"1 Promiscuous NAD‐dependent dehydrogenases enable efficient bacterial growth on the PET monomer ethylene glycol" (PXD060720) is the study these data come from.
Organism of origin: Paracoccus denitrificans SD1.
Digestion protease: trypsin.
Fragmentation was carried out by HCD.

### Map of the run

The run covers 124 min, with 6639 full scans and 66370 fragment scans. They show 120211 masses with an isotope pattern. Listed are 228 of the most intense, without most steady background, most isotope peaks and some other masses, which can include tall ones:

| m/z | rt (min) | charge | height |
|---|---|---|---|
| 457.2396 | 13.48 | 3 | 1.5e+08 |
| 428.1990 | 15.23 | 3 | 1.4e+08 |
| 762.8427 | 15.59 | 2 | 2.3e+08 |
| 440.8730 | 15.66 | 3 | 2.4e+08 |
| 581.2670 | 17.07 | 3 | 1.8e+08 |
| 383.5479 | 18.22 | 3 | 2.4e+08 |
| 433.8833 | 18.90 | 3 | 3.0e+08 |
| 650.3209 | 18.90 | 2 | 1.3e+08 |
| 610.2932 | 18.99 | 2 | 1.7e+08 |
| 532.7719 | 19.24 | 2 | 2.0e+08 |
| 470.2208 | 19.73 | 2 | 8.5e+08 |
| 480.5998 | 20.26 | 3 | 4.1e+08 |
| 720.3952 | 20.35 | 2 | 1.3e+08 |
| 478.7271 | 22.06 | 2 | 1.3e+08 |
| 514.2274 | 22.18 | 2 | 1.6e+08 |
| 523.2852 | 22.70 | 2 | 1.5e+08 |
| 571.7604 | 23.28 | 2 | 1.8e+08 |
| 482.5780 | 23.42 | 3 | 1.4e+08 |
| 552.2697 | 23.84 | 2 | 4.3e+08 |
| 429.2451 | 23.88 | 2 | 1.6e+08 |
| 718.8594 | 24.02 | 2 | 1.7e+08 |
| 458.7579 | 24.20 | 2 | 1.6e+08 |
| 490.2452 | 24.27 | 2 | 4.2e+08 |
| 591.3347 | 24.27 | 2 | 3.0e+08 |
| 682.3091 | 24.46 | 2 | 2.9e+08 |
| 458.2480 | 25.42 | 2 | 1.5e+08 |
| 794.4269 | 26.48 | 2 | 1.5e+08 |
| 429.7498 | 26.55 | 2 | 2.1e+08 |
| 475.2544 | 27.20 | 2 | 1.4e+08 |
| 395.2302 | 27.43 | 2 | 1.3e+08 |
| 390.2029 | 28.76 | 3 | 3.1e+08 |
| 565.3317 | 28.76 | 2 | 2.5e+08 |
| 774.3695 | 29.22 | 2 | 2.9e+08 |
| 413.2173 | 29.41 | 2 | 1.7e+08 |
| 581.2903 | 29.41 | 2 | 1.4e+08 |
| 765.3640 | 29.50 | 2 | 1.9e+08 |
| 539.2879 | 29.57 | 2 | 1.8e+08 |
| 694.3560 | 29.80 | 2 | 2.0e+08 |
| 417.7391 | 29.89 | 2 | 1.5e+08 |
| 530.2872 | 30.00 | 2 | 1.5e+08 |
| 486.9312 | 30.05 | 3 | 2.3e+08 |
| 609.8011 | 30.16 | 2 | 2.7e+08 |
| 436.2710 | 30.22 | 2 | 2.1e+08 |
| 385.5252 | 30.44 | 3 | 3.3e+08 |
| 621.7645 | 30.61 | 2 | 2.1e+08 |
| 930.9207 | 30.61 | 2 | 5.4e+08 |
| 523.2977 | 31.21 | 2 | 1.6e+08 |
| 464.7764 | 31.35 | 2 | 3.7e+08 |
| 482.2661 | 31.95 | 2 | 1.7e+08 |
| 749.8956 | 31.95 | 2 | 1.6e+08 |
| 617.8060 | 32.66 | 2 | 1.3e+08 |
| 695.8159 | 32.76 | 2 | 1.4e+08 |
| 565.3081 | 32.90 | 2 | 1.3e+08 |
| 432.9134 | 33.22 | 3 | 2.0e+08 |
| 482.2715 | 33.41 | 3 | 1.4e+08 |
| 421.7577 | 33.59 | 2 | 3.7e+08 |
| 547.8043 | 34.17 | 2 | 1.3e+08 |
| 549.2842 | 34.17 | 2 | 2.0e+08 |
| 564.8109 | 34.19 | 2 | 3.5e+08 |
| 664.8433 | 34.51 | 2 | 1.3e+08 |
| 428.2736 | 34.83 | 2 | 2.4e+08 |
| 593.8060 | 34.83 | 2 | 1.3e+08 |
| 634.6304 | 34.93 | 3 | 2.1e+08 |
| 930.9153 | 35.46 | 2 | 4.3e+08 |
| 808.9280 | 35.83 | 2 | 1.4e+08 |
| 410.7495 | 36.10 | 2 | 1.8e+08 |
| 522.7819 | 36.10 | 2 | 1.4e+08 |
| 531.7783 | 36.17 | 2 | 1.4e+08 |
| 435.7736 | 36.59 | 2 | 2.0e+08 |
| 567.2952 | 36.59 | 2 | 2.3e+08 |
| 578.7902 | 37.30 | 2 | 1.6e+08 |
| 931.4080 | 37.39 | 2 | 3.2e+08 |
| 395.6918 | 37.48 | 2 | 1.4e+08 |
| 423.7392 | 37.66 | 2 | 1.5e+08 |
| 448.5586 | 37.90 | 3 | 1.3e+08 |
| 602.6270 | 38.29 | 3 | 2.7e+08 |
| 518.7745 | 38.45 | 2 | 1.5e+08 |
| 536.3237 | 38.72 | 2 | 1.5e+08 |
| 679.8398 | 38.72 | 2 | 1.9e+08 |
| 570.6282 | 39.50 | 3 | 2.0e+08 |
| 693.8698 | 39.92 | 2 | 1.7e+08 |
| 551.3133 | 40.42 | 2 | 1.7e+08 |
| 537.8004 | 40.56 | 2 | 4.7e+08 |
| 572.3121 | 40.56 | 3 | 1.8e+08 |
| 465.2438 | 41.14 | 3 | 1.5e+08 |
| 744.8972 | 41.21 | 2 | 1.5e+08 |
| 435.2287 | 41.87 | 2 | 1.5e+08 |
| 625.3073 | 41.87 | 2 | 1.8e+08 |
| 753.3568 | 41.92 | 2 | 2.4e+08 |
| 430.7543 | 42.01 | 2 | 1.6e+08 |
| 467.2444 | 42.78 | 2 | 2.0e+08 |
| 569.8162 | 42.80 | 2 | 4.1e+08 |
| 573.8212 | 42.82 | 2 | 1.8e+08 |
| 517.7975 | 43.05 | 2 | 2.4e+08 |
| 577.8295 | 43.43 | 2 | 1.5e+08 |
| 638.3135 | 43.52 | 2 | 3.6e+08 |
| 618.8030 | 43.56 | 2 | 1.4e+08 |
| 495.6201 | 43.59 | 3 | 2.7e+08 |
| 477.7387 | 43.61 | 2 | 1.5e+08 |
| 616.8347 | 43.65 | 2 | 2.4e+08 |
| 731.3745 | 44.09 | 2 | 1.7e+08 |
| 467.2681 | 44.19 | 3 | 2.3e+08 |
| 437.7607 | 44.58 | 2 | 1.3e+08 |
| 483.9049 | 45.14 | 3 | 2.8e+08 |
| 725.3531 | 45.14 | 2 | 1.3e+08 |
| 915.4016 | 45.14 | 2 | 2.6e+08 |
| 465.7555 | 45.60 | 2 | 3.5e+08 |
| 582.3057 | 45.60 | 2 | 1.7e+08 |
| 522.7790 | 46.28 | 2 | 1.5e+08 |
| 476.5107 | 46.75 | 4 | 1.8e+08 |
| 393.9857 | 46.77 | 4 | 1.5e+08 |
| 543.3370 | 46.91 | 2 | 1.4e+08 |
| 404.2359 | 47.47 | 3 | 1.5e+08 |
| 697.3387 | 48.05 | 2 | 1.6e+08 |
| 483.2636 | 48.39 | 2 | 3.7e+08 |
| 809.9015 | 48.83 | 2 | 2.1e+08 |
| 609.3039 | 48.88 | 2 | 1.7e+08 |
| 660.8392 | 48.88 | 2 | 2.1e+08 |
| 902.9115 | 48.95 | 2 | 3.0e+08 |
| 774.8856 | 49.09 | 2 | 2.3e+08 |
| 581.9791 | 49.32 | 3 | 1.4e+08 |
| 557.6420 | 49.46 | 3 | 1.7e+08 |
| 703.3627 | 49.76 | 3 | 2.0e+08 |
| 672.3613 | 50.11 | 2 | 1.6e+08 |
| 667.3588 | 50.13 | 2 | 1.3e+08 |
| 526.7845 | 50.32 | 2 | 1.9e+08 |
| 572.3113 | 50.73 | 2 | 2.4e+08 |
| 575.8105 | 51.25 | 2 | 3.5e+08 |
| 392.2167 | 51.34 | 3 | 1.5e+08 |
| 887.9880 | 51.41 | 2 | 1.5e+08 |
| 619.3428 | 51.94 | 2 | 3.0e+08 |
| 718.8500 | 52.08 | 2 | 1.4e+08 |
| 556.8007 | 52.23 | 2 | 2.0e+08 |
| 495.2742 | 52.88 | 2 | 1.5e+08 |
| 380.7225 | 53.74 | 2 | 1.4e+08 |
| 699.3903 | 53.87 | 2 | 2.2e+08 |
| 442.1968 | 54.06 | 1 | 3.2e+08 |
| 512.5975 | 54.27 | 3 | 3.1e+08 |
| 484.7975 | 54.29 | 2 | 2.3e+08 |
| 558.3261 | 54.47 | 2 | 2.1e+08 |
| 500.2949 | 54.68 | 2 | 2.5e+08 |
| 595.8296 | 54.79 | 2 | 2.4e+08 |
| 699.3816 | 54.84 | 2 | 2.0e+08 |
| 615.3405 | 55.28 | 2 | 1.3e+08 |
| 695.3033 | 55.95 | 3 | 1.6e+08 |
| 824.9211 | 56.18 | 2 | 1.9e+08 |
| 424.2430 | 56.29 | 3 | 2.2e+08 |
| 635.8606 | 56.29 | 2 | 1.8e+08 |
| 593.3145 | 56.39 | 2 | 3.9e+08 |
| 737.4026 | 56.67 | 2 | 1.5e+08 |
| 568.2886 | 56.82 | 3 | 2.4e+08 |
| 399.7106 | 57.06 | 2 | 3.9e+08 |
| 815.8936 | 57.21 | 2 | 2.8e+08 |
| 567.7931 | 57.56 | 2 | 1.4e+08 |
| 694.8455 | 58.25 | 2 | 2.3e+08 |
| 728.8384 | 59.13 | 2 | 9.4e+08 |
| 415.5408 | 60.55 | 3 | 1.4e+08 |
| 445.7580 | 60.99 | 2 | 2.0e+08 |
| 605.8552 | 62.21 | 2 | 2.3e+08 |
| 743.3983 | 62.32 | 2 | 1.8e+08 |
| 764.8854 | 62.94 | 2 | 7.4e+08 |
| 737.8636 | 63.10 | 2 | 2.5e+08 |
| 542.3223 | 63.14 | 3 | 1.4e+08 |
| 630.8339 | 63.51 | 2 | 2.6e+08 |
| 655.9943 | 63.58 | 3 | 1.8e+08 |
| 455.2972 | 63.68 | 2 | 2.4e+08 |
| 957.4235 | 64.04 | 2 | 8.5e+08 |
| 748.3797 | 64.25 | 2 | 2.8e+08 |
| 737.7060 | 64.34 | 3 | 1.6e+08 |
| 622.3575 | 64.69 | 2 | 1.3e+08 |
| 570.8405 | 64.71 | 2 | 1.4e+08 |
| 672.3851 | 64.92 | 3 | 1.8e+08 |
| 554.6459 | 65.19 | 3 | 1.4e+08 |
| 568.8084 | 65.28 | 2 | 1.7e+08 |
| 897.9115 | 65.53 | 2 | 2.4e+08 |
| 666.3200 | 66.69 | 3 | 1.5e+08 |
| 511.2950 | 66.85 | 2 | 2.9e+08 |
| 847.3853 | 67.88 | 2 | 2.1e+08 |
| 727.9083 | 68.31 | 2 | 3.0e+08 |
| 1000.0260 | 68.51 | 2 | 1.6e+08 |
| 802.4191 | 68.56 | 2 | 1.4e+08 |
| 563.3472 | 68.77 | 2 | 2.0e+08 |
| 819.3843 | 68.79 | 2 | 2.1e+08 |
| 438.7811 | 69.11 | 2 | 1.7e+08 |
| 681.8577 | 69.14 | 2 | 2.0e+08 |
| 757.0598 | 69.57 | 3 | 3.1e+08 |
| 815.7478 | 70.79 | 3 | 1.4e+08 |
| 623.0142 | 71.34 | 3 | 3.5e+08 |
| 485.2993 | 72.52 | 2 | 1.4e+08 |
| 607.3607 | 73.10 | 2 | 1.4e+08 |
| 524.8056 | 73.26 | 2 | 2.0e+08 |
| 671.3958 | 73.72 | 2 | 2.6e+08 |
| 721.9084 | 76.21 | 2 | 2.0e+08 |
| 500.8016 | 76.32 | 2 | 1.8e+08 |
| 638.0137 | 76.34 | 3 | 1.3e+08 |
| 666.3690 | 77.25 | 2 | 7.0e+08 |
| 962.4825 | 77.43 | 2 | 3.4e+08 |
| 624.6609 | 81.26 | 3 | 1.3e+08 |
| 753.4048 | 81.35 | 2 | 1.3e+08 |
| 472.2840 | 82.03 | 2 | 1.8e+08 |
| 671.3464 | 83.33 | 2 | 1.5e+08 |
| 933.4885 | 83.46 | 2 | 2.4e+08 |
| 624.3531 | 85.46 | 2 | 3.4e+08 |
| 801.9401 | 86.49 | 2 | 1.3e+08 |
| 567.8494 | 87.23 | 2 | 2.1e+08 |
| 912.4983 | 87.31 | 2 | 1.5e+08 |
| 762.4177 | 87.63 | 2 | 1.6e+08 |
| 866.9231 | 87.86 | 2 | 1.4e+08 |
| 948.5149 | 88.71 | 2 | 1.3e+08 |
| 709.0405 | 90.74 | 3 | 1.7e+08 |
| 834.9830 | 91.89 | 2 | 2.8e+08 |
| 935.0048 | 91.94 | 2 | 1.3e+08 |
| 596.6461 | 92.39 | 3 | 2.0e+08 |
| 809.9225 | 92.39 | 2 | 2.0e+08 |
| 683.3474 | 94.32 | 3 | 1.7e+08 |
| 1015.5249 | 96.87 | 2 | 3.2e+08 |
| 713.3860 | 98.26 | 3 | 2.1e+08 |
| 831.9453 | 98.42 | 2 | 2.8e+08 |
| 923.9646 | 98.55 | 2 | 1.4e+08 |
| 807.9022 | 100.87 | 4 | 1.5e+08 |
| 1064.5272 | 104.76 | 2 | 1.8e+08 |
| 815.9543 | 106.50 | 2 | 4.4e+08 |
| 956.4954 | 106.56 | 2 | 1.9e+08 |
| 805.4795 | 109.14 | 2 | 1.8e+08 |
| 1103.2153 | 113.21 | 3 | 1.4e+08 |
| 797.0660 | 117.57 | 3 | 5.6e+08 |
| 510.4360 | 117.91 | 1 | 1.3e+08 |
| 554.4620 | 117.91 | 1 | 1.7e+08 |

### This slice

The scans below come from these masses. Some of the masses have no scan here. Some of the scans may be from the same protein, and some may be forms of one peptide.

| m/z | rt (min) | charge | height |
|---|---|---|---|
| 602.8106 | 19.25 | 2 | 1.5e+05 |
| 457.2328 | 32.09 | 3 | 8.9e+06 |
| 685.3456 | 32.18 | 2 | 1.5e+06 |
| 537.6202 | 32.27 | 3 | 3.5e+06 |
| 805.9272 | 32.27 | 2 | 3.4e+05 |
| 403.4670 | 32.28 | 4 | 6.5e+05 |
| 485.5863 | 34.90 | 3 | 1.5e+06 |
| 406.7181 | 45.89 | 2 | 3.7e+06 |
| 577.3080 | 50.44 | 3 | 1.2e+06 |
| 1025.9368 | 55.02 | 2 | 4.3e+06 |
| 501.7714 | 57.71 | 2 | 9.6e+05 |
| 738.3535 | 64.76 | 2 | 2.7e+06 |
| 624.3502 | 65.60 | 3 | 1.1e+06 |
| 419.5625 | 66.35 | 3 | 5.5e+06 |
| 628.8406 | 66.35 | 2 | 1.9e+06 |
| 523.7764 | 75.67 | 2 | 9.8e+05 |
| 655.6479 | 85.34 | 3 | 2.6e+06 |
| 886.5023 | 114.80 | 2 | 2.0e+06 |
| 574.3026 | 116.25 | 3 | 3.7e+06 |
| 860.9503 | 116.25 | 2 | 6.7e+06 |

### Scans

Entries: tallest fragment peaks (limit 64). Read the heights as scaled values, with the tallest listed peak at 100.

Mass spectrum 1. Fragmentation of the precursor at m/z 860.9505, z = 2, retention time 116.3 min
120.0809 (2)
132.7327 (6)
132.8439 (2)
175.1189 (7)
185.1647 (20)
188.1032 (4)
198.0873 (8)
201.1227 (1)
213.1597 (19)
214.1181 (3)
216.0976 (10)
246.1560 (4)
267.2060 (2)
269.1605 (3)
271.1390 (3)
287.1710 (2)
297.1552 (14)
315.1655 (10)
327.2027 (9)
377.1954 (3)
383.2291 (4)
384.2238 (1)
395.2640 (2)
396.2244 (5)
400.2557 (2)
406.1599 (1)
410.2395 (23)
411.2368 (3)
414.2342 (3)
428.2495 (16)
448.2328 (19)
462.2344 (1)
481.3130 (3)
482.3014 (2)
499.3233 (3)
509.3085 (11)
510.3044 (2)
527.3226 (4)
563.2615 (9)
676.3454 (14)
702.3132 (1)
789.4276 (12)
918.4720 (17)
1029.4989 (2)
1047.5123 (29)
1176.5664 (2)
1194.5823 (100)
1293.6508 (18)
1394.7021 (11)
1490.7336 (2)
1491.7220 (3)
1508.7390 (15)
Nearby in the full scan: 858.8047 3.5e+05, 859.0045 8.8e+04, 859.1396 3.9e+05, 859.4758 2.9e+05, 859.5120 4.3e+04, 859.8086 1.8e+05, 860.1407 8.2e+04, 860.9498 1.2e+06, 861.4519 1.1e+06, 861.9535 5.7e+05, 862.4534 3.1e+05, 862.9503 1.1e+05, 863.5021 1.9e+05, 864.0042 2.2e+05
Leading candidate: IVNTVFEEIIDAMAR (prob. 0.99)
Protein: Integration host factor subunit beta (ihfB, A1B8K9)
Matched peaks:
y10 1194.5823
y9 1047.5123
b4-H2O 410.2395
a2 185.1647
b2 213.1597
y4 448.2328
y11 1293.6508
y8 918.4720
b4 428.2495
y13 1508.7390
int. VNT-H2O 297.1552
y6 676.3454
y7 789.4276
b5-H2O 509.3085
y12 1394.7021
int. VNT 315.1655
int. NT 216.0976
b3 327.2027
y5 563.2615
int. NT-H2O 198.0873
y1 175.1189
b5 527.3226
int. NT-CO 188.1032
y2 246.1560
y3 377.1954
int. VNTV 414.2342
a5 499.3233
int. VN 214.1181
y13-NH3 1491.7220
y9-H2O 1029.4989
y13-H2O 1490.7336
immonium F 120.0809
a4 400.2557
y10-H2O 1176.5664
int. TV 201.1227
int. FEE 406.1599
int. NTVF 462.2344

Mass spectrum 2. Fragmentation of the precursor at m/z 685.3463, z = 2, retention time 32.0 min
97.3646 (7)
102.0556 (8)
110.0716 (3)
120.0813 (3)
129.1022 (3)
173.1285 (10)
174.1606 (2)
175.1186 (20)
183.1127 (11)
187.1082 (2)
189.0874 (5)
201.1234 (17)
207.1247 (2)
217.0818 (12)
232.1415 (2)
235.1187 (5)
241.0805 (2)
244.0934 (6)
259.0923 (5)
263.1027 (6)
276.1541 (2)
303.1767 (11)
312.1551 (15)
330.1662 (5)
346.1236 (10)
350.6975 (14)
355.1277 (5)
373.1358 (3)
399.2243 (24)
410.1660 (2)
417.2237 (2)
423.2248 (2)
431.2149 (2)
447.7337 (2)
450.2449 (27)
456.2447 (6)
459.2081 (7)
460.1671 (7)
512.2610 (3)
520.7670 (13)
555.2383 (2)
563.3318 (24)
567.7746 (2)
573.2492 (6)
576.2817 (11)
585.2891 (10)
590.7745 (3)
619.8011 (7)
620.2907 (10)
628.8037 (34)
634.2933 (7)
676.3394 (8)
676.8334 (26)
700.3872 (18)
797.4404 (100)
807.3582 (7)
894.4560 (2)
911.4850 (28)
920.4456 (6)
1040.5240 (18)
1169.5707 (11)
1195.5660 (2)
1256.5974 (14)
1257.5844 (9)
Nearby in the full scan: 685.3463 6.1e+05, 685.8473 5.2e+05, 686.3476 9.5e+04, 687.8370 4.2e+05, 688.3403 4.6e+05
Leading candidate: ISEENPHLFQR (prob. 0.99)
Protein: Integration host factor subunit beta (ihfB, A1B8K9)
Matched peaks:
y6 797.4404
y10(2+) 628.8037
y7 911.4850
y3 450.2449
precursor-NH3(2+) 676.8334
y6(2+) 399.2243
y4 563.3318
y1 175.1186
y5 700.3872
y8 1040.5240
b2 201.1234
b3-H2O 312.1551
y10 1256.5974
y5(2+) 350.6975
y8(2+) 520.7670
int. SE 217.0818
y2 303.1767
b2-H2O 183.1127
y9-H2O(2+) 576.2817
y9 1169.5707
int. SEE 346.1236
y10-NH3(2+) 620.2907
a2 173.1285
y9(2+) 585.2891
immonium E 102.0556
precursor-H2O(2+) 676.3394
b4 459.2081
int. SEEN 460.1671
y10-H2O(2+) 619.8011
b7 807.3582
b5 573.2492
int. EN 244.0934
b8 920.4456
y7(2+) 456.2447
int. SE-CO 189.0874
int. PH 235.1187
b3 330.1662
int. EE 259.0923
int. EEN 373.1358
immonium F 120.0813
immonium H 110.0716
y7-NH3(2+) 447.7337
a4 431.2149
b10 1195.5660
y7-NH3 894.4560
int. PH-CO 207.1247
int. EE-H2O 241.0805
b5-H2O 555.2383

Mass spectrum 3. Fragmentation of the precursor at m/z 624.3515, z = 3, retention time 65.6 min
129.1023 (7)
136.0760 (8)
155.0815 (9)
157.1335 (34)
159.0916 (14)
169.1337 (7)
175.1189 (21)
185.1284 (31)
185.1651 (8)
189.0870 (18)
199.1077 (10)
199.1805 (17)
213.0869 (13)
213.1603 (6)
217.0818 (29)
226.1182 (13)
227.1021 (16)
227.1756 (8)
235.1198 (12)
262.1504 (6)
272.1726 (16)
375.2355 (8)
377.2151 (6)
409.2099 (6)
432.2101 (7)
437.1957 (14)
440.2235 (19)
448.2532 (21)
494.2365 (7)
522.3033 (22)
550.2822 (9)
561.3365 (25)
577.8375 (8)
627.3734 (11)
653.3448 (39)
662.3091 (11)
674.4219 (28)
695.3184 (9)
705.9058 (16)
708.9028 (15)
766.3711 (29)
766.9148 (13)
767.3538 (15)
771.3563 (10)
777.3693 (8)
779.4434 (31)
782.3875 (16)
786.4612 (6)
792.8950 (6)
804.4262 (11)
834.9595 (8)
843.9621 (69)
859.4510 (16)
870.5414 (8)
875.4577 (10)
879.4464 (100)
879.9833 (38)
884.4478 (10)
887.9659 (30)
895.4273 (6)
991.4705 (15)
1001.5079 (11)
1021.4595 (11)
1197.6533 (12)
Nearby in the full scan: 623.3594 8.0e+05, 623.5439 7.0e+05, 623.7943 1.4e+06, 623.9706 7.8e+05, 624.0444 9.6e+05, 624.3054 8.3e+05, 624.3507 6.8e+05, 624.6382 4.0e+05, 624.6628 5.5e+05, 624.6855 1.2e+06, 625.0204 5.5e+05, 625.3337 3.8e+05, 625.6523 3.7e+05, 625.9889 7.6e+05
Leading candidate: LAEFGRPETPVLLATTR (prob. 0.99)
Protein: Cytidine deaminase (Pden_2223, A1B471)
Matched peaks:
y15(2+) 843.9621
a2 157.1335
y14(2+) 779.4434
b2 185.1284
y6 674.4219
y5 561.3365
y4 448.2532
y1 175.1189
int. GRPE 440.2235
y13(2+) 705.9058
b9 1001.5079
y15-H2O(2+) 834.9595
y8 870.5414
y3 377.2151
Probably mixed in: SELPHMAPQPEMFISR [z=3] - b2 217.0818, y2 262.1504, y3 375.2355, y4 522.3033, y5 653.3448, b6 695.3184, y6 782.3875, y7 879.4464, b9 991.4705

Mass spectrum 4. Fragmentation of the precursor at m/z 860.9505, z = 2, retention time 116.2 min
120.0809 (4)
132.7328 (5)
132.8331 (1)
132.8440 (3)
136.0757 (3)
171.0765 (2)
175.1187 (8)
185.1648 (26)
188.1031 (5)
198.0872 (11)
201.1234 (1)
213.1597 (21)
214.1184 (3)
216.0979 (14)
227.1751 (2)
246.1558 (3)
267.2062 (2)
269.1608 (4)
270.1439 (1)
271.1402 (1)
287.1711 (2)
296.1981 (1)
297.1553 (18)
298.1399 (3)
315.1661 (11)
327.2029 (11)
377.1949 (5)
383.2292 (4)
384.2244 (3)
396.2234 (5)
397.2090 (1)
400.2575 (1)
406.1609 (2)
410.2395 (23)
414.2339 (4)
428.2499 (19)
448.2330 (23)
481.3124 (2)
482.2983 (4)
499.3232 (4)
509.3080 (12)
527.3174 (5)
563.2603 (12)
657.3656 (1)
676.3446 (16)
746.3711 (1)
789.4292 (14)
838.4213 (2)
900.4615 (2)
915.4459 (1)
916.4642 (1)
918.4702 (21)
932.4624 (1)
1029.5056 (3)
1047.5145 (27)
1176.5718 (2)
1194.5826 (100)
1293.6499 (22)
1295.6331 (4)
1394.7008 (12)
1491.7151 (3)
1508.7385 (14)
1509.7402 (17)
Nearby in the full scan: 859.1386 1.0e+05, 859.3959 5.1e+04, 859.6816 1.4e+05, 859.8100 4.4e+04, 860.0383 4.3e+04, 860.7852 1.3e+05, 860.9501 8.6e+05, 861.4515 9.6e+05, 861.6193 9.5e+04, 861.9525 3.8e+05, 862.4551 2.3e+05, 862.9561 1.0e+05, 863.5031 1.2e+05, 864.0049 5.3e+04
Same precursor as scan 1 and at about the same time. The peaks in common include that scan's y6, y7, y8, y9, y10, y11, y12 and y13.
Leading candidate: IVNTVFEEIIDAMAR (prob. 0.99)
Protein: Integration host factor subunit beta (ihfB, A1B8K9)
Matched peaks:
y10 1194.5826
y9 1047.5145
a2 185.1648
b4-H2O 410.2395
y4 448.2330
y11 1293.6499
y8 918.4702
b2 213.1597
b4 428.2499
int. VNT-H2O 297.1553
y13 iso1 1509.7402
y6 676.3446
y7 789.4292
y13 1508.7385
int. NT 216.0979
b5-H2O 509.3080
y12 1394.7008
y5 563.2603
int. VNT 315.1661
int. NT-H2O 198.0872
b3 327.2029
y1 175.1187
int. NT-CO 188.1031
y3 377.1949
b5 527.3174
int. VNTV 414.2339
a5 499.3232
immonium F 120.0809
y2 246.1558
int. VN 214.1184
y9-H2O 1029.5056
y13-NH3 1491.7151
int. FEE 406.1609
y10-H2O 1176.5718
y8-H2O 900.4615
int. II 227.1751
a4 400.2575
int. TV 201.1234
b8-NH3 915.4459
b6-NH3 657.3656

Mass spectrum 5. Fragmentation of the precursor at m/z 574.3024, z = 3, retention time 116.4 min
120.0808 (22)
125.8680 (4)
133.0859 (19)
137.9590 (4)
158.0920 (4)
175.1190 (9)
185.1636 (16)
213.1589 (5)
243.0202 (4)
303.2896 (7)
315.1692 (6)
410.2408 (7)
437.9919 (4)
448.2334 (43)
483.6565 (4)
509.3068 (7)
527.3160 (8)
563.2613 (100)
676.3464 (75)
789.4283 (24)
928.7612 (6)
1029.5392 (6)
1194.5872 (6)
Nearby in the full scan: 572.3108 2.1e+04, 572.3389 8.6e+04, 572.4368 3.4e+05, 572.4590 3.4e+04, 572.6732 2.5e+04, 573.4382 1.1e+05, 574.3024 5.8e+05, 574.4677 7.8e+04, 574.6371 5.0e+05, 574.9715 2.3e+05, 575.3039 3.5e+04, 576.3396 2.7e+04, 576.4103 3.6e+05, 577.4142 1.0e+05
Same neutral mass as scan 1, at another charge and at about the same time. Recurring here: that scan's b2, b5, y1, y4, y5, y6, y7 and y10.
Leading candidate: IVNTVFEEIIDAMAR (prob. 0.99)
Protein: Integration host factor subunit beta (ihfB, A1B8K9)
Matched peaks:
y5 563.2613
y6 676.3464
y4 448.2334
y7 789.4283
immonium F 120.0808
a2 185.1636
y1 175.1190
b5 527.3160
b5-H2O 509.3068
b4-H2O 410.2408
y10 1194.5872
b2 213.1589
y1-NH3 158.0920

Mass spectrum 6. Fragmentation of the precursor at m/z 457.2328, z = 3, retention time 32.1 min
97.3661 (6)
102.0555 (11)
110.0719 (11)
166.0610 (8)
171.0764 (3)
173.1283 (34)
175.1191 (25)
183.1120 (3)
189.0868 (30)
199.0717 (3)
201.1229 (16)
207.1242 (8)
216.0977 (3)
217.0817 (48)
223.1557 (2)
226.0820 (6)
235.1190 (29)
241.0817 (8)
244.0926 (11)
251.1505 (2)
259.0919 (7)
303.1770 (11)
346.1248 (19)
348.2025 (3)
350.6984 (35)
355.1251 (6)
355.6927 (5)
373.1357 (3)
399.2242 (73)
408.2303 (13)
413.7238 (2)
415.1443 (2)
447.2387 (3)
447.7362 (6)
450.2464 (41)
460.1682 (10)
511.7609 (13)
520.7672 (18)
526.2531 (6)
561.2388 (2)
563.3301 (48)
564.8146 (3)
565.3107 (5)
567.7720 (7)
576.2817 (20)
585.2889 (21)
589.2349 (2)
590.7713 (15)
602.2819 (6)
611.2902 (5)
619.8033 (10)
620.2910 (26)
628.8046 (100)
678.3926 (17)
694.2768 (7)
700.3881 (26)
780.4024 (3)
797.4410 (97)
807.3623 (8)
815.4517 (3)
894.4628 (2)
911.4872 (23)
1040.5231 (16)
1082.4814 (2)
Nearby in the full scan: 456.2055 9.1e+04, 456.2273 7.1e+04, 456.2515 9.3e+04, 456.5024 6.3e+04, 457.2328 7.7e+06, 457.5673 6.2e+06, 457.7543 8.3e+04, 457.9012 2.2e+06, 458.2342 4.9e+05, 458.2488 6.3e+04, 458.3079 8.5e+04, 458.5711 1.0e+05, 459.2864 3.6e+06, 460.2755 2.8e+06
The same neutral mass as scan 2, at another charge and at about the same time. Recurring here: scan 2's y5(2+), y6, y6(2+), y7, y8, y8(2+), y9(2+) and y10(2+).
Leading candidate: ISEENPHLFQR (prob. 0.99)
Protein: Integration host factor subunit beta (ihfB, A1B8K9)
Matched peaks:
y10(2+) 628.8046
y6 797.4410
y6(2+) 399.2242
int. SE 217.0817
y4 563.3301
y3 450.2464
y5(2+) 350.6984
a2 173.1283
int. SE-CO 189.0868
int. PH 235.1190
y5 700.3881
y10-NH3(2+) 620.2910
y1 175.1191
y7 911.4872
y9(2+) 585.2889
y9-H2O(2+) 576.2817
int. SEE 346.1248
y8(2+) 520.7672
b2 201.1229
y8 1040.5231
y8-H2O(2+) 511.7609
immonium E 102.0555
y2 303.1770
int. EN 244.0926
immonium H 110.0719
y10-H2O(2+) 619.8033
int. SEEN 460.1682
int. PH-CO 207.1242
b7 807.3623
int. EE-H2O 241.0817
int. EE 259.0919
y7-NH3(2+) 447.7362
int. EN-H2O 226.0820
int. EEN-H2O 355.1251
int. EEN 373.1357
int. SE-H2O 199.0717
b2-H2O 183.1120
int. EN-CO 216.0977
int. PHL 348.2025
y7-NH3 894.4628
int. HL-CO 223.1557
int. HL 251.1505

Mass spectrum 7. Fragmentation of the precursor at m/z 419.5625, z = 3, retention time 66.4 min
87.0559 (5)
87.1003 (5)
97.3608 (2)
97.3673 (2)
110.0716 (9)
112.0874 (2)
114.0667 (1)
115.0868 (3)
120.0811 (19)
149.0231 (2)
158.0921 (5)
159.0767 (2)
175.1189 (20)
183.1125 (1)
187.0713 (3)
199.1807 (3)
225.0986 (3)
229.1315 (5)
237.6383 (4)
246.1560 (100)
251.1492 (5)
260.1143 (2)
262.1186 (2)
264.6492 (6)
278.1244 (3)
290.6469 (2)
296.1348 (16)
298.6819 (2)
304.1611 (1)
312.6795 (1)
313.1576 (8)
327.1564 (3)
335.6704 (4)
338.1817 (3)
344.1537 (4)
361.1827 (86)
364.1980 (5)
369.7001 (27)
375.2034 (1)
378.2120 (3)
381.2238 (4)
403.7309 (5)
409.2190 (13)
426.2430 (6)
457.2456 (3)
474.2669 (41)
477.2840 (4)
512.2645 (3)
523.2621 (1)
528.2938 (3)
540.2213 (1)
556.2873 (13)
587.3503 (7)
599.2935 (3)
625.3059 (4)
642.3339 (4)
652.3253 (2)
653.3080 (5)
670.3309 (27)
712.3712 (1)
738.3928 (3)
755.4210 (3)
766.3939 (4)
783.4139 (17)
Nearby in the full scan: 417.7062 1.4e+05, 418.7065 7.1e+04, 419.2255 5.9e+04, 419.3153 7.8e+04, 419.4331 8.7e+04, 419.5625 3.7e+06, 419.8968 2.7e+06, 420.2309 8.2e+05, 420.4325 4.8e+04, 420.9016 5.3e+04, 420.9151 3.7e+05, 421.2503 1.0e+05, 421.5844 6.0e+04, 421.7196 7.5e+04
Leading candidate: ASHLFNLLDAR (prob. 0.99)
Protein: Glycine--tRNA ligase alpha subunit (glyQ, A1AZF6)
Matched peaks:
y2 246.1560
y3 361.1827
y4 474.2669
b6 670.3309
y1 175.1189
immonium F 120.0811
b7 783.4139
b3 296.1348
b4 409.2190
b5 556.2873
immonium H 110.0716
y5 587.3503
y1-NH3 158.0921
int. HL 251.1492
immonium N 87.0559
y2-NH3 229.1315
b6-NH3 653.3080
a6 642.3339
b6(2+) 335.6704
y4(2+) 237.6383
b7-NH3 766.3939
a4 381.2238
y3-NH3 344.1537
b3-H2O 278.1244
a5 528.2938
int. SHL 338.1817
a7 755.4210
b6-NH3(2+) 327.1564
int. DA 187.0713
int. SH 225.0986
int. HLFN 512.2645
b2 159.0767
b6-H2O 652.3253
int. FN 262.1186
immonium R-NH3 112.0874
int. LFN 375.2034

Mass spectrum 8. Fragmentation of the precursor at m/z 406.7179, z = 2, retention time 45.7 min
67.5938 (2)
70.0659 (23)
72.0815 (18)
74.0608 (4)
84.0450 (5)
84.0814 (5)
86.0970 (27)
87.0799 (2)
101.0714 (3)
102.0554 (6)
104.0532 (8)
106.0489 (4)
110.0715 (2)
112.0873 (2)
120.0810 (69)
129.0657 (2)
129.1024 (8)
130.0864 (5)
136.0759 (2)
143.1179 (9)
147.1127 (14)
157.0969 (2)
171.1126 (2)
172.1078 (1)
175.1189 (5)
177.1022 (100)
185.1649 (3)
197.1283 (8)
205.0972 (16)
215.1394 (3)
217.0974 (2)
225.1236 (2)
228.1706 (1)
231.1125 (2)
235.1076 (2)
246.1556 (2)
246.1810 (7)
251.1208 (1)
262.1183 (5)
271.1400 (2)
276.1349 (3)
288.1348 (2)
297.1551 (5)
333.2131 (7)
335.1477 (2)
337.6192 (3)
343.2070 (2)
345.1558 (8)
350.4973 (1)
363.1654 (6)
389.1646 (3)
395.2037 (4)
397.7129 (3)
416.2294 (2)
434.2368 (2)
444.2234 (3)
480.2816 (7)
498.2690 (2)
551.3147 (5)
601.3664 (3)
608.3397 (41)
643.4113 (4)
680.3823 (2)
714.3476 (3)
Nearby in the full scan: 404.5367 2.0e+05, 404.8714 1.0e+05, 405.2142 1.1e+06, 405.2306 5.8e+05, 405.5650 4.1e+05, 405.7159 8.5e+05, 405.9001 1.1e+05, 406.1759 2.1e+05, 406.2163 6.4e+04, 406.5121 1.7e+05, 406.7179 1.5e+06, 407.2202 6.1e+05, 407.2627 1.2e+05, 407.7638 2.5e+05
Leading candidate: GFGAFSVK (prob. 0.99)
Protein: Integration host factor subunit beta (ihfB, A1B8K9)
Matched peaks:
a2 177.1022
immonium F 120.0810
y6 608.3397
immonium V 72.0815
b2 205.0972
y1 147.1127
y1-H2O 129.1024
y4 480.2816
y2 246.1810
y3 333.2131
int. GAFS 363.1654
y5 551.3147
y1-NH3 130.0864
immonium K-NH3 84.0814
b3 262.1183
precursor-H2O(2+) 397.7129
int. GA-CO 101.0714
int. FGA 276.1349
int. GA 129.0657
int. FS-H2O 217.0974
int. FS 235.1076
y2-H2O 228.1706

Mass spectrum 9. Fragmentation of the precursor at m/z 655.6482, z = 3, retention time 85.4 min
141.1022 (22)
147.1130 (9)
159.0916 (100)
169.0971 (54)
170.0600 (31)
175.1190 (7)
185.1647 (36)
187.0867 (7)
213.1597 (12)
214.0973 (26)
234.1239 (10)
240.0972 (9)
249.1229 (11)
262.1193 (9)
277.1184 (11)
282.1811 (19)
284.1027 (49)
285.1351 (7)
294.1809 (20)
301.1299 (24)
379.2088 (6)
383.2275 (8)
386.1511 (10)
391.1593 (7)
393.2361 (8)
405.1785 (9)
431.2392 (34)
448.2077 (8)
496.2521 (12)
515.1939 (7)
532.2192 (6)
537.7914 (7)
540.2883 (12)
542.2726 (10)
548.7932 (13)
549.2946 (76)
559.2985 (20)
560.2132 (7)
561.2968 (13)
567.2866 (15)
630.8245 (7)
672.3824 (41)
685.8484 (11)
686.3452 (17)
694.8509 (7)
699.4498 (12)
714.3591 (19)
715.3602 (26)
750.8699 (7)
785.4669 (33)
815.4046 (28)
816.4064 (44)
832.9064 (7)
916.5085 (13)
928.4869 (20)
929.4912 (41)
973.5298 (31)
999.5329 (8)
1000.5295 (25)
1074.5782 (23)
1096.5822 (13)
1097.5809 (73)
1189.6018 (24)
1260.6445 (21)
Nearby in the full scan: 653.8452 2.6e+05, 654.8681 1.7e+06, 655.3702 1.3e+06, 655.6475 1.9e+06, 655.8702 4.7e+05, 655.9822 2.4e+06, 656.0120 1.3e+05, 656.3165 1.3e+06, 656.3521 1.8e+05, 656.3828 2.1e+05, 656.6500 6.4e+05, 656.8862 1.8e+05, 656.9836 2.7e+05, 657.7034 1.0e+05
Leading candidate: WNFEQADTGMLLQHFK (prob. 0.99)
Protein: Glycine--tRNA ligase alpha subunit (glyQ, A1AZF6)
Matched peaks:
immonium W 159.0916
b2-NH3 284.1027
y5 672.3824
y3 431.2392
y6 785.4669
y8 973.5298
b2 301.1299
y10 1189.6018
y9 1074.5782
y11 1260.6445
y4 559.2985
y2 294.1809
y12-NH3(2+) 686.3452
y7 916.5085
int. FE-CO 249.1229
int. FE 277.1184
y12-H2O(2+) 685.8484
y4-NH3 542.2726
int. NF-CO 234.1239
int. FEQ 405.1785
int. NF 262.1193
y1 147.1130
y6(2+) 393.2361
y11(2+) 630.8245
y12(2+) 694.8509
y14(2+) 832.9064
b4-NH3 560.2132
int. NFE 391.1593
int. HF 285.1351
y9(2+) 537.7914
int. LQH 379.2088
Probably mixed in: IVPALTFAFSSR [z=2] - y1 175.1190, b2 213.1597, y4 496.2521, y5 567.2866, y6 714.3591, y7 815.4046, y8 928.4869, y10 1096.5822

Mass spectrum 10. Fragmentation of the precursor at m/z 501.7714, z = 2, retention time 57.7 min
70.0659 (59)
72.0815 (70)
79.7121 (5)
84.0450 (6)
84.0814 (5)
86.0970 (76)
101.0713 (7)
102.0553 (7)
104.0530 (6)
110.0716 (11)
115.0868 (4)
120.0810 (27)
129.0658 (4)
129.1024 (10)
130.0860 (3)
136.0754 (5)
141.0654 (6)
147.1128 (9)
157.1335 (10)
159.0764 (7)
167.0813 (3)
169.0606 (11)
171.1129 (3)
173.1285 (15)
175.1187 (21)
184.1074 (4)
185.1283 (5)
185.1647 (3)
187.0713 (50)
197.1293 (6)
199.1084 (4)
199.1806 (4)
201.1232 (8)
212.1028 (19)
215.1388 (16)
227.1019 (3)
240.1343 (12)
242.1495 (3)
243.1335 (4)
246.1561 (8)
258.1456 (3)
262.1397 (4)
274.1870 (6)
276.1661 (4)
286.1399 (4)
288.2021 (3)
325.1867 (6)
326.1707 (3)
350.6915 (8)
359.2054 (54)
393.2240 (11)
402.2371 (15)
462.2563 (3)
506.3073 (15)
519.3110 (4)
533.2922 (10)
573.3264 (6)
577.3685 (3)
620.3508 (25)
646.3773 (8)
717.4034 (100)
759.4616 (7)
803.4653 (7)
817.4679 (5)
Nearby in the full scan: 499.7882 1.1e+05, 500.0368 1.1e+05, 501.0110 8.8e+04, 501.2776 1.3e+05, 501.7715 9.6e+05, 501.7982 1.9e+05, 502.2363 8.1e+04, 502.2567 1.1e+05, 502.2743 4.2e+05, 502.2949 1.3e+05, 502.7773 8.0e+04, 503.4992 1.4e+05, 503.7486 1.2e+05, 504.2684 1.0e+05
Leading candidate: EGVPNLFAR (prob. 0.99)
Protein: Succinyl-diaminopimelate desuccinylase (dapE, A1B5Y2)
Matched peaks:
y6 717.4034
immonium L/I 86.0970
immonium V 72.0815
immonium P 70.0659
y6(2+) 359.2054
b2 187.0713
immonium F 120.0810
y5 620.3508
y1 175.1187
int. PN 212.1028
y4 506.3073
y3 393.2240
b2-H2O 169.0606
y6-NH3(2+) 350.6915
y2 246.1561
a1 102.0553
a2 159.0764
immonium E-H2O 84.0450
int. PNL 325.1867
int. VP 197.1293
int. PN-CO 184.1074
b3 286.1399
a3 258.1456
Probably mixed in: EIILASLDK [z=2] - y1 147.1128, b2 243.1335, y2 262.1397, y4 462.2563, y5 533.2922, y6 646.3773, y7 759.4616

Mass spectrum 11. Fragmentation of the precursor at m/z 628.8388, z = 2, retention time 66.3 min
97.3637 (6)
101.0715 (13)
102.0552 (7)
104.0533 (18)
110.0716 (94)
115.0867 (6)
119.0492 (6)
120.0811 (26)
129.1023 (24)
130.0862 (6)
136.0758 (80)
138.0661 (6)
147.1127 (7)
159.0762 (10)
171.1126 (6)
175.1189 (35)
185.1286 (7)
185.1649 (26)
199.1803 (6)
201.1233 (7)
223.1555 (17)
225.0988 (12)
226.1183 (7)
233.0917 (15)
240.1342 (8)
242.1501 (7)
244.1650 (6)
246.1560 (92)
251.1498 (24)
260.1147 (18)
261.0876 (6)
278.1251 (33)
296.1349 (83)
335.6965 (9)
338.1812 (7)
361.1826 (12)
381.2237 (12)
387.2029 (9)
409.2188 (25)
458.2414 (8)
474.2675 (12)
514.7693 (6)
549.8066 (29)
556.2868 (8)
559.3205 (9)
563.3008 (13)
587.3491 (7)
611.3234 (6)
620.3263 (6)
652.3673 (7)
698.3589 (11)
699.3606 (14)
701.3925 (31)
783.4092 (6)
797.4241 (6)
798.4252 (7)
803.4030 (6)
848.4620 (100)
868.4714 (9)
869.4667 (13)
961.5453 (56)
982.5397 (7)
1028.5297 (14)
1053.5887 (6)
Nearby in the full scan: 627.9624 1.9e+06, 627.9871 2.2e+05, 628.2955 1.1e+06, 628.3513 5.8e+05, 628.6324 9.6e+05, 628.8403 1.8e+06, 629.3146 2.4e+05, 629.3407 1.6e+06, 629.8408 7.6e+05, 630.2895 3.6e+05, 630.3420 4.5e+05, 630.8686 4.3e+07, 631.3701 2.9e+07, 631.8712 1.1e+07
The same neutral mass as scan 7, at another charge and at about the same time. Recurring here: scan 7's b4, b5, b7, y1, y2, y3, y4 and y5.
Leading candidate: ASHLFNLLDAR (prob. 0.99)
Protein: Glycine--tRNA ligase alpha subunit (glyQ, A1AZF6)
Matched peaks:
y7 848.4620
immonium H 110.0716
y2 246.1560
b3 296.1349
y8 961.5453
y1 175.1189
b3-H2O 278.1251
y6 701.3925
y9(2+) 549.8066
immonium F 120.0811
b4 409.2188
int. HL 251.1498
int. HL-CO 223.1555
int. SH 225.0988
y3 361.1826
y4 474.2675
a4 381.2237
b2 159.0762
b5 556.2868
y5 587.3491
int. SHL 338.1812
b7 783.4092
precursor-NH3(2+) 620.3263

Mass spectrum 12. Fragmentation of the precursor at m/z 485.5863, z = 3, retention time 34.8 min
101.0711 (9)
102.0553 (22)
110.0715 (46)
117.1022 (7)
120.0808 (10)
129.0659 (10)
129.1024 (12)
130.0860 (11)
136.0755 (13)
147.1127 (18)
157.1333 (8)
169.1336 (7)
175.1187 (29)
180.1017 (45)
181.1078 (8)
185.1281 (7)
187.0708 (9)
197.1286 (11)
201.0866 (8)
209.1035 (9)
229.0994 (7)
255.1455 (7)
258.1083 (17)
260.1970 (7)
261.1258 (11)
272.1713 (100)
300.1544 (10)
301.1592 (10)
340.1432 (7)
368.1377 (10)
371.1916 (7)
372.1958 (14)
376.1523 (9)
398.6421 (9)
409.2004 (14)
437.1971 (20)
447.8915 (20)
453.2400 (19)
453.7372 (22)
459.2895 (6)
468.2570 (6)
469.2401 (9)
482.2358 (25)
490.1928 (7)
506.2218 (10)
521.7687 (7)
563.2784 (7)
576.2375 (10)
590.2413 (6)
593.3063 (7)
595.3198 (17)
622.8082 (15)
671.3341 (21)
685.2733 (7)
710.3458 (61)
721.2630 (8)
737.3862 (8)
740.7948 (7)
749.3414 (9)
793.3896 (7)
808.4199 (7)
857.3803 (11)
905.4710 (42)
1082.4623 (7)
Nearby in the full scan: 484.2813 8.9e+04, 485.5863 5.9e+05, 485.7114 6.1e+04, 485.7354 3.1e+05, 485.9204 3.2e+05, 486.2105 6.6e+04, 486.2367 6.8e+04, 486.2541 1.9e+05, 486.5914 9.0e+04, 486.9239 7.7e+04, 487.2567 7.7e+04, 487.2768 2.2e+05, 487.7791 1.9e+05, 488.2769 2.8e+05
Leading candidate: IPMAHPAYDQAIK (prob. 0.99)
Protein: Glycine--tRNA ligase alpha subunit (glyQ, A1AZF6)
Matched peaks:
immonium H 110.0715
y8 905.4710
y8(2+) iso1 453.7372
y12(2+) 671.3341
int. PMAH 437.1971
y12(3+) 447.8915
y8(2+) 453.2400
y1 147.1127
y11(2+) 622.8082
immonium Y 136.0755
y1-H2O 129.1024
y1-NH3 130.0860
immonium Q 101.0711
y6 737.3862
y7 808.4199
int. MAH 340.1432
y2 260.1970
y9(2+) 521.7687
y4 459.2895
Probably mixed in: LM(ox)DLGSYR [z=2] - y1 175.1187, b2 261.1258, b3 376.1523, y4 482.2358, y5 595.3198, y6 710.3458, y7 857.3803

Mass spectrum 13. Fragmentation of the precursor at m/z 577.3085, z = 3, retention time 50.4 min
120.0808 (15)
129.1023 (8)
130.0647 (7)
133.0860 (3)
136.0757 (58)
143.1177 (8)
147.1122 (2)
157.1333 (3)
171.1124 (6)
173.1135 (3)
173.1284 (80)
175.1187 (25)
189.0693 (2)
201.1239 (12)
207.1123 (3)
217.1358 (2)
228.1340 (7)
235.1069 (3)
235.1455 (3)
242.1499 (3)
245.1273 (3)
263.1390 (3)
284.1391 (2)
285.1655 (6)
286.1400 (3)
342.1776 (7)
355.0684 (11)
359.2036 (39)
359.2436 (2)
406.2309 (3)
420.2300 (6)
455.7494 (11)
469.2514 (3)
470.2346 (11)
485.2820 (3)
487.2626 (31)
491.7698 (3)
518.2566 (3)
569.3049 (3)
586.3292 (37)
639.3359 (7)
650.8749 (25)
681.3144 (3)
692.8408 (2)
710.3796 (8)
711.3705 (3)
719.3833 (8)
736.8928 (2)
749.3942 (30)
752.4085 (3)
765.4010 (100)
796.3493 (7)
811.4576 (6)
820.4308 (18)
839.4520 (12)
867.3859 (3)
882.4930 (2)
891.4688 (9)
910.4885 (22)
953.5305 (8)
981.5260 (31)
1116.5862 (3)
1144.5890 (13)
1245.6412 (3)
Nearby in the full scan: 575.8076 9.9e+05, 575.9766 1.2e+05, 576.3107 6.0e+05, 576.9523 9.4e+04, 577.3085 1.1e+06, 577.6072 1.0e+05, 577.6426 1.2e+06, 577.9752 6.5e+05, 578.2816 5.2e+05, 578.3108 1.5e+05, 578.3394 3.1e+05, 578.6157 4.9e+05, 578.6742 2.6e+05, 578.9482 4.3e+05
Leading candidate: SLGARPWAAAYVQPSR (prob. 0.99)
Protein: Glycine--tRNA ligase alpha subunit (glyQ, A1AZF6)
Matched peaks:
y14(2+) 765.4010
a2 173.1284
immonium Y 136.0757
y3 359.2036
y5 586.3292
b10 981.5260
y4 487.2626
y6 749.3942
y1 175.1187
b9 910.4885
y7 820.4308
b11 1144.5890
b8 839.4520
b2 201.1239
b9(2+) 455.7494
y4-NH3 470.2346
y8 891.4688
a10 953.5305
int. VQ 228.1340
y3-NH3 342.1776
int. GAR 285.1655
a8 811.4576
b8(2+) 420.2300
int. LGA 242.1499
y4-H2O 469.2514
int. AY-CO 207.1123
int. YV-CO 235.1455
int. AY 235.1069
int. YV 263.1390
y11 1245.6412
b5 485.2820
y2-NH3 245.1273
y5-NH3 569.3049
a9 882.4930
y13(2+) 736.8928
int. PW 284.1391
Probably mixed in: AVNHTPVFADYDIDR [z=3] - b2 171.1124, y4 518.2566, b7 719.3833, y6 796.3493, y7 867.3859

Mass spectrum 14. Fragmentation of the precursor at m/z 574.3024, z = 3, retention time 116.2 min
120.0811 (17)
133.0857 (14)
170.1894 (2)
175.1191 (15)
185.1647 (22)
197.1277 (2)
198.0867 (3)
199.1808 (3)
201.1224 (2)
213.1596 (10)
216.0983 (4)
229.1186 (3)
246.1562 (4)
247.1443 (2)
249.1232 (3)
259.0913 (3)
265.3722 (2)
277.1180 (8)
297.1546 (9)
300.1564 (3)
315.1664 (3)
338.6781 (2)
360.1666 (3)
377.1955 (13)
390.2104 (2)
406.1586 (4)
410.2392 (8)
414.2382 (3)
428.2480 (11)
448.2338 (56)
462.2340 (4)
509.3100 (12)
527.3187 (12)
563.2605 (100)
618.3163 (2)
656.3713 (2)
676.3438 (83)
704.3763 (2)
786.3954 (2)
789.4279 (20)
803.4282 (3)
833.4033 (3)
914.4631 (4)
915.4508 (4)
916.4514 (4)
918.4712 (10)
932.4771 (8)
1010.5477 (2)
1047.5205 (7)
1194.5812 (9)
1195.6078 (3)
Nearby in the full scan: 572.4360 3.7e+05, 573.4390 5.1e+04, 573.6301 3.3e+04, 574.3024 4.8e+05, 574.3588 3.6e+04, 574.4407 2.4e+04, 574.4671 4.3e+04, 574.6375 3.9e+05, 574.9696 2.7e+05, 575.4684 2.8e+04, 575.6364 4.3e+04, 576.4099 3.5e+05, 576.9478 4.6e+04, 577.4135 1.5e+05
Same precursor as scan 5 and at about the same time. The peaks in common include that scan's b2, b5, y1, y4, y5, y6, y7 and y10.
Leading candidate: IVNTVFEEIIDAMAR (prob. 0.99)
Protein: Integration host factor subunit beta (ihfB, A1B8K9)
Matched peaks:
y5 563.2605
y6 676.3438
y4 448.2338
a2 185.1647
y7 789.4279
immonium F 120.0811
y1 175.1191
y3 377.1955
b5-H2O 509.3100
b5 527.3187
b4 428.2480
y8 918.4712
b2 213.1596
int. VNT-H2O 297.1546
y10 1194.5812
b8 932.4771
b4-H2O 410.2392
int. FE 277.1180
y9 1047.5205
b8-NH3 iso1 916.4514
b8-NH3 915.4508
int. NTVF 462.2340
int. FEE 406.1586
b8-H2O 914.4631
y2 246.1562
int. NT 216.0983
int. NT-H2O 198.0867
b7 803.4282
int. VNT 315.1664
int. ID 229.1186
y3-NH3 360.1666
int. IDA 300.1564
int. EE 259.0913
int. FE-CO 249.1232
int. TV 201.1224
b6-H2O 656.3713
b7-NH3 786.3954
y6(2+) 338.6781
int. VF 247.1443

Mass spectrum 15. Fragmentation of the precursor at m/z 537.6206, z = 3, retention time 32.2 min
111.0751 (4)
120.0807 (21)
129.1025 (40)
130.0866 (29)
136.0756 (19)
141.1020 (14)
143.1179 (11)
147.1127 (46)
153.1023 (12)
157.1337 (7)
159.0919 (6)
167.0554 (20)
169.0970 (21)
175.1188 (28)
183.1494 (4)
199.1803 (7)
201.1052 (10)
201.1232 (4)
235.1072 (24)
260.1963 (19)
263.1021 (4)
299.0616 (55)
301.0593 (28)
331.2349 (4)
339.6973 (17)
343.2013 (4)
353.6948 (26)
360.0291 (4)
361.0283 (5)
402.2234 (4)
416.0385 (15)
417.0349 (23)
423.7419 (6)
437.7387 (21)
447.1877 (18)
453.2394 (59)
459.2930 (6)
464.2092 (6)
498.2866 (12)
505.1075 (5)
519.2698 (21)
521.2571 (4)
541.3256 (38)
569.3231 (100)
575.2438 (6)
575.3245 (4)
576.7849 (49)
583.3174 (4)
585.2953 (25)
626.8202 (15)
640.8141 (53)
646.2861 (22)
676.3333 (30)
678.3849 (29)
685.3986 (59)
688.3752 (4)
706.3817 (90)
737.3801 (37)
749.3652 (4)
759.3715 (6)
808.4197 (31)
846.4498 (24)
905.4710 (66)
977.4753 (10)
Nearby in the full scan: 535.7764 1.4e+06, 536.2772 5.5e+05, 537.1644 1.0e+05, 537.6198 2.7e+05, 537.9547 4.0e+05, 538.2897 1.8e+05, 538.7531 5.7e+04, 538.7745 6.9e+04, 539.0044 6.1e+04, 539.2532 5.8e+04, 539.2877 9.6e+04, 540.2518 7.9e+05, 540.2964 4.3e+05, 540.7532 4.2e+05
Against scan 12, this peptide measures about 156.10 Da heavier. Recurring here: scan 12's y1, y2, y4, y6, y7, y8 and y8(2+).
Leading candidate: RIPMAHPAYDQAIK (prob. 0.99)
Protein: Glycine--tRNA ligase alpha subunit (glyQ, A1AZF6)
Matched peaks:
b5 569.3231
b6 706.3817
y8 905.4710
y8(2+) 453.2394
b11(2+) 640.8141
b10(2+) 576.7849
y1 147.1127
y1-H2O 129.1025
a5 541.3256
y6 737.3801
y7 808.4197
b12(2+) 676.3333
y1-NH3 130.0866
a6 678.3849
b3-H2O(2+) 175.1188
b6(2+) 353.6948
int. AY 235.1072
int. PAYDQA 646.2861
b9(2+) 519.2698
int. PA 169.0970
b8(2+) 437.7387
y2 260.1963
immonium Y 136.0756
int. PAYD 447.1877
int. PA-CO 141.1020
b4 498.2866
int. PAYDQ 575.2438
y4 459.2930
b6-H2O 688.3752
y3 331.2349
b7(2+) 402.2234

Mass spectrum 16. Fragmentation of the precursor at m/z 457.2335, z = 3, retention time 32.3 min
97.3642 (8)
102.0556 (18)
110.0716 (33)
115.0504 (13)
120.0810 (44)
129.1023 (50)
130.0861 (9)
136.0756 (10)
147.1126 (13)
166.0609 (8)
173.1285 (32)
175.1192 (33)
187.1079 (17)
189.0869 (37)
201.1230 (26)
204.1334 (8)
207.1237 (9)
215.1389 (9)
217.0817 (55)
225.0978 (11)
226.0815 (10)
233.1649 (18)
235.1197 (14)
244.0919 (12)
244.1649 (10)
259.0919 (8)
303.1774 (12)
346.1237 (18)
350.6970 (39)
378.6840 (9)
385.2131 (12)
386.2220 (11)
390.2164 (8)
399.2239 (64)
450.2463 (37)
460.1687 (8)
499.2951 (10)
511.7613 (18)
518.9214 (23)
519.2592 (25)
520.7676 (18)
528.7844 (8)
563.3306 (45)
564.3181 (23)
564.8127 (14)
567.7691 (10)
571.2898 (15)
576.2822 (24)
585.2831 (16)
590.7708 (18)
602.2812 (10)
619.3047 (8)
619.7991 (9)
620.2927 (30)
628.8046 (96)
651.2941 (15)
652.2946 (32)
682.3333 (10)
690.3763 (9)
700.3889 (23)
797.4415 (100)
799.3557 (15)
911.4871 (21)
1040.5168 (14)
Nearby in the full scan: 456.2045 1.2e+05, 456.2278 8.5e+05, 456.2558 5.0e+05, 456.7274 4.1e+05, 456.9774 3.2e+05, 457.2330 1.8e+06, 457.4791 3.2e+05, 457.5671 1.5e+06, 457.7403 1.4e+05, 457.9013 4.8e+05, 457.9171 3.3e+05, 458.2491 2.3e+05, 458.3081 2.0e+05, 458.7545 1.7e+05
The same neutral mass as scan 2, at another charge and at about the same time. Shared peaks include that scan's y5, y5(2+), y6, y6(2+), y7, y8(2+), y9(2+) and y10(2+).
Leading candidate: ISEENPHLFQR (prob. 0.99)
Protein: Integration host factor subunit beta (ihfB, A1B8K9)
Matched peaks:
y6 797.4415
y10(2+) 628.8046
y6(2+) 399.2239
int. SE 217.0817
y4 563.3306
immonium F 120.0810
y5(2+) 350.6970
y3 450.2463
int. SE-CO 189.0869
y1 175.1192
immonium H 110.0716
b6-H2O 652.2946
a2 173.1285
y10-NH3(2+) 620.2927
b2 201.1230
y9-H2O(2+) 576.2822
y5 700.3889
y7 911.4871
immonium E 102.0556
y8(2+) 520.7676
int. SEE 346.1237
y8-H2O(2+) 511.7613
y9(2+) 585.2831
int. PH 235.1197
int. EN 244.0919
y2 303.1774
int. EN-H2O 226.0815
y10-H2O(2+) 619.7991
int. PH-CO 207.1237
int. SEEN 460.1687
int. EE 259.0919

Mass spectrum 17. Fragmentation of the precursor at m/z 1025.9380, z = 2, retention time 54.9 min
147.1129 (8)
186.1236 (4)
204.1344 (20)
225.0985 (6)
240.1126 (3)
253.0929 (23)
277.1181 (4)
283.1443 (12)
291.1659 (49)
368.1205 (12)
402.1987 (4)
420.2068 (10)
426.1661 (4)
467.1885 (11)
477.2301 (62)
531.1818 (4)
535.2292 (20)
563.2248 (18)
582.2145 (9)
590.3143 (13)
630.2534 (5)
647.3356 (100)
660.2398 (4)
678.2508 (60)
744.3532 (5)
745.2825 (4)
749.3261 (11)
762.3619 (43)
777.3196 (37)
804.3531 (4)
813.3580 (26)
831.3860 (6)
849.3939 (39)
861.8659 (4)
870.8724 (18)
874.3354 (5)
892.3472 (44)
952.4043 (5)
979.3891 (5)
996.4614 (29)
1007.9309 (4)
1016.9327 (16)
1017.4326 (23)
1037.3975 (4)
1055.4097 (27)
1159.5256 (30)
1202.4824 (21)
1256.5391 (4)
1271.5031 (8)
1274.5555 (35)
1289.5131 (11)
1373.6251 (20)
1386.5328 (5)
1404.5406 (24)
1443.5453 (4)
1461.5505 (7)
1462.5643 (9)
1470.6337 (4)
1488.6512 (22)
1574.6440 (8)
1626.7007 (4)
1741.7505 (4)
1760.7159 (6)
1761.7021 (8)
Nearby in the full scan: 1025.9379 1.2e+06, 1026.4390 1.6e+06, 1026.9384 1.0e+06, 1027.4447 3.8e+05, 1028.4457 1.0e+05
Leading candidate: no peptide assigned

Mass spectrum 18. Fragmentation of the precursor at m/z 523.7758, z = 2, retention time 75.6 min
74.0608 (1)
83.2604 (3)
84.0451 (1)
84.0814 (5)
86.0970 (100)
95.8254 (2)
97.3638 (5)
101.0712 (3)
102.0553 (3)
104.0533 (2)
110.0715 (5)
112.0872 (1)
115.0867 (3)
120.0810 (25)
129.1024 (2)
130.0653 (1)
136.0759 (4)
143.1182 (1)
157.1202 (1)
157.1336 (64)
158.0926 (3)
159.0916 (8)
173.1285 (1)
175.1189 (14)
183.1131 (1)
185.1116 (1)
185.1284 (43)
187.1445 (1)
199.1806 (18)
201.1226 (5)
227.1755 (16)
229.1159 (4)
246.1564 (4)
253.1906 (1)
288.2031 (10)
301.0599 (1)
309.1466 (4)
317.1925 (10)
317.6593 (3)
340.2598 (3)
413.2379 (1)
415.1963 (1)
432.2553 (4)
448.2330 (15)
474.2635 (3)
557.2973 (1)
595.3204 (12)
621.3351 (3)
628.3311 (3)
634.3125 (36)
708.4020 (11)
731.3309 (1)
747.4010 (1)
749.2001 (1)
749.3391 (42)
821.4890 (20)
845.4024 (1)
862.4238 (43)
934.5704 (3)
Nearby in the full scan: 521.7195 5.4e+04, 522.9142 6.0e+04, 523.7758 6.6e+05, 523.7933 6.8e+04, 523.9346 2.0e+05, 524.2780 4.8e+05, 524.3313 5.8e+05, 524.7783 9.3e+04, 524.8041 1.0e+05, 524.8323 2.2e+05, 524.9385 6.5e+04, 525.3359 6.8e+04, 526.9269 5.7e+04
Leading candidate: ALLDWMAAR (prob. 0.99)
Protein: Succinyl-diaminopimelate desuccinylase (dapE, A1B5Y2)
Matched peaks:
immonium L/I 86.0970
a2 157.1336
y7 862.4238
b2 185.1284
y6 749.3391
y5 634.3125
int. LL-CO 199.1806
int. LL 227.1755
y4 448.2330
y1 175.1189
y3 317.1925
immonium W 159.0916
int. LD-CO 201.1226
int. LD 229.1159
y2 246.1564
y5-NH3(2+) 309.1466
y1-NH3 158.0926
y5(2+) 317.6593
immonium M 104.0533
immonium R-NH3 112.0872
y6-H2O 731.3309
int. LDW 415.1963
b4 413.2379
y7-NH3 845.4024

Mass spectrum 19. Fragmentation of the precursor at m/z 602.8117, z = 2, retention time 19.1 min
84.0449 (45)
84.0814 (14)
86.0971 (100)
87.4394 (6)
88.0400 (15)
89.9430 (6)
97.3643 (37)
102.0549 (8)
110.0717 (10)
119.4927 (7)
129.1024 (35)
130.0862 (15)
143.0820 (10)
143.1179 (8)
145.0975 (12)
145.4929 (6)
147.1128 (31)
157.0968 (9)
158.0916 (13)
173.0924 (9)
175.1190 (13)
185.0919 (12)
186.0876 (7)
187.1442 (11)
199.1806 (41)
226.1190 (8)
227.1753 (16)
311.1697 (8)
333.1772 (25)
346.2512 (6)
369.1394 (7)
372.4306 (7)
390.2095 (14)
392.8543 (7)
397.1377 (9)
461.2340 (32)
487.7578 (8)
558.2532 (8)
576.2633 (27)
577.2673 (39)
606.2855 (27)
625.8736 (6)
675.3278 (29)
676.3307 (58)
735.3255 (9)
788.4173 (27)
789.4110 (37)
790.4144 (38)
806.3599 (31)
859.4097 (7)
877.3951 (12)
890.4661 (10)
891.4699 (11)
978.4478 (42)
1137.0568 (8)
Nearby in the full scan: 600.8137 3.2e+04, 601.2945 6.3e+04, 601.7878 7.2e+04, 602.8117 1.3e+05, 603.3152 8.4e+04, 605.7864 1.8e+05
Leading candidate: ILTAAETDSAGR (prob. 0.99)
Protein: Glycine--tRNA ligase alpha subunit (glyQ, A1AZF6)
Matched peaks:
immonium L/I 86.0971
immonium E-H2O 84.0449
y10 978.4478
a2 199.1806
y8 806.3599
y6 606.2855
b2 227.1753
immonium D 88.0400
y4 390.2095
y1-NH3 158.0916
y1 175.1190
y9 877.3951
y7 735.3255
immonium E 102.0549

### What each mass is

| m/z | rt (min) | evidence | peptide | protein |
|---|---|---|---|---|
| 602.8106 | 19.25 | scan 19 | ILTAAETDSAGR | glyQ |
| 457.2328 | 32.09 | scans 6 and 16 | ISEENPHLFQR | ihfB |
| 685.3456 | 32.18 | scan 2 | ISEENPHLFQR | ihfB |
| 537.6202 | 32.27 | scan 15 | RIPMAHPAYDQAIK | glyQ |
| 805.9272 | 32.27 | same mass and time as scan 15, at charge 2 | RIPMAHPAYDQAIK | glyQ |
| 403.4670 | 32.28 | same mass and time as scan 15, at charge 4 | RIPMAHPAYDQAIK | glyQ |
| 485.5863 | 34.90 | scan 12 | IPMAHPAYDQAIK | glyQ |
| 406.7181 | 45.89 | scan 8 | GFGAFSVK | ihfB |
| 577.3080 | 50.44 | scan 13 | SLGARPWAAAYVQPSR | glyQ |
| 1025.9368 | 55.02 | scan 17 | not assigned | - |
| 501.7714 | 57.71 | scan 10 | EGVPNLFAR | dapE |
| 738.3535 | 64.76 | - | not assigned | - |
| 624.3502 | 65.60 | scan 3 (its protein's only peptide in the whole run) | LAEFGRPETPVLLATTR | Cytidine deaminase (A1B471) (rests on one peptide) |
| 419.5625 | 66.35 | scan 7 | ASHLFNLLDAR | glyQ |
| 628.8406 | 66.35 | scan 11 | ASHLFNLLDAR | glyQ |
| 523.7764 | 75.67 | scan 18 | ALLDWMAAR | dapE |
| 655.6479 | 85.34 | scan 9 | WNFEQADTGMLLQHFK | glyQ |
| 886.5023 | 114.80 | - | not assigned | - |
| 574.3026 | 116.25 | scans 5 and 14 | IVNTVFEEIIDAMAR | ihfB |
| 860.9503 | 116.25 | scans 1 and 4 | IVNTVFEEIIDAMAR | ihfB |

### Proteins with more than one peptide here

- Scans 1, 2, 4, 5, 6, 8, 14 and 16: 3 peptides of Integration host factor subunit beta (ihfB, A1B8K9). These scans cover residues 10-20, 25-39 and 47-54 of its 95 residues.
- Scans 7, 9, 11, 12, 13, 15 and 19: 6 peptides of Glycine--tRNA ligase alpha subunit (glyQ, A1AZF6). These scans cover residues 54-69, 216-231 and 240-276 of its 316 residues.
- Scans 10 and 18: 2 peptides of Succinyl-diaminopimelate desuccinylase (dapE, A1B5Y2). These scans cover residues 48-56 and 147-155 of its 382 residues.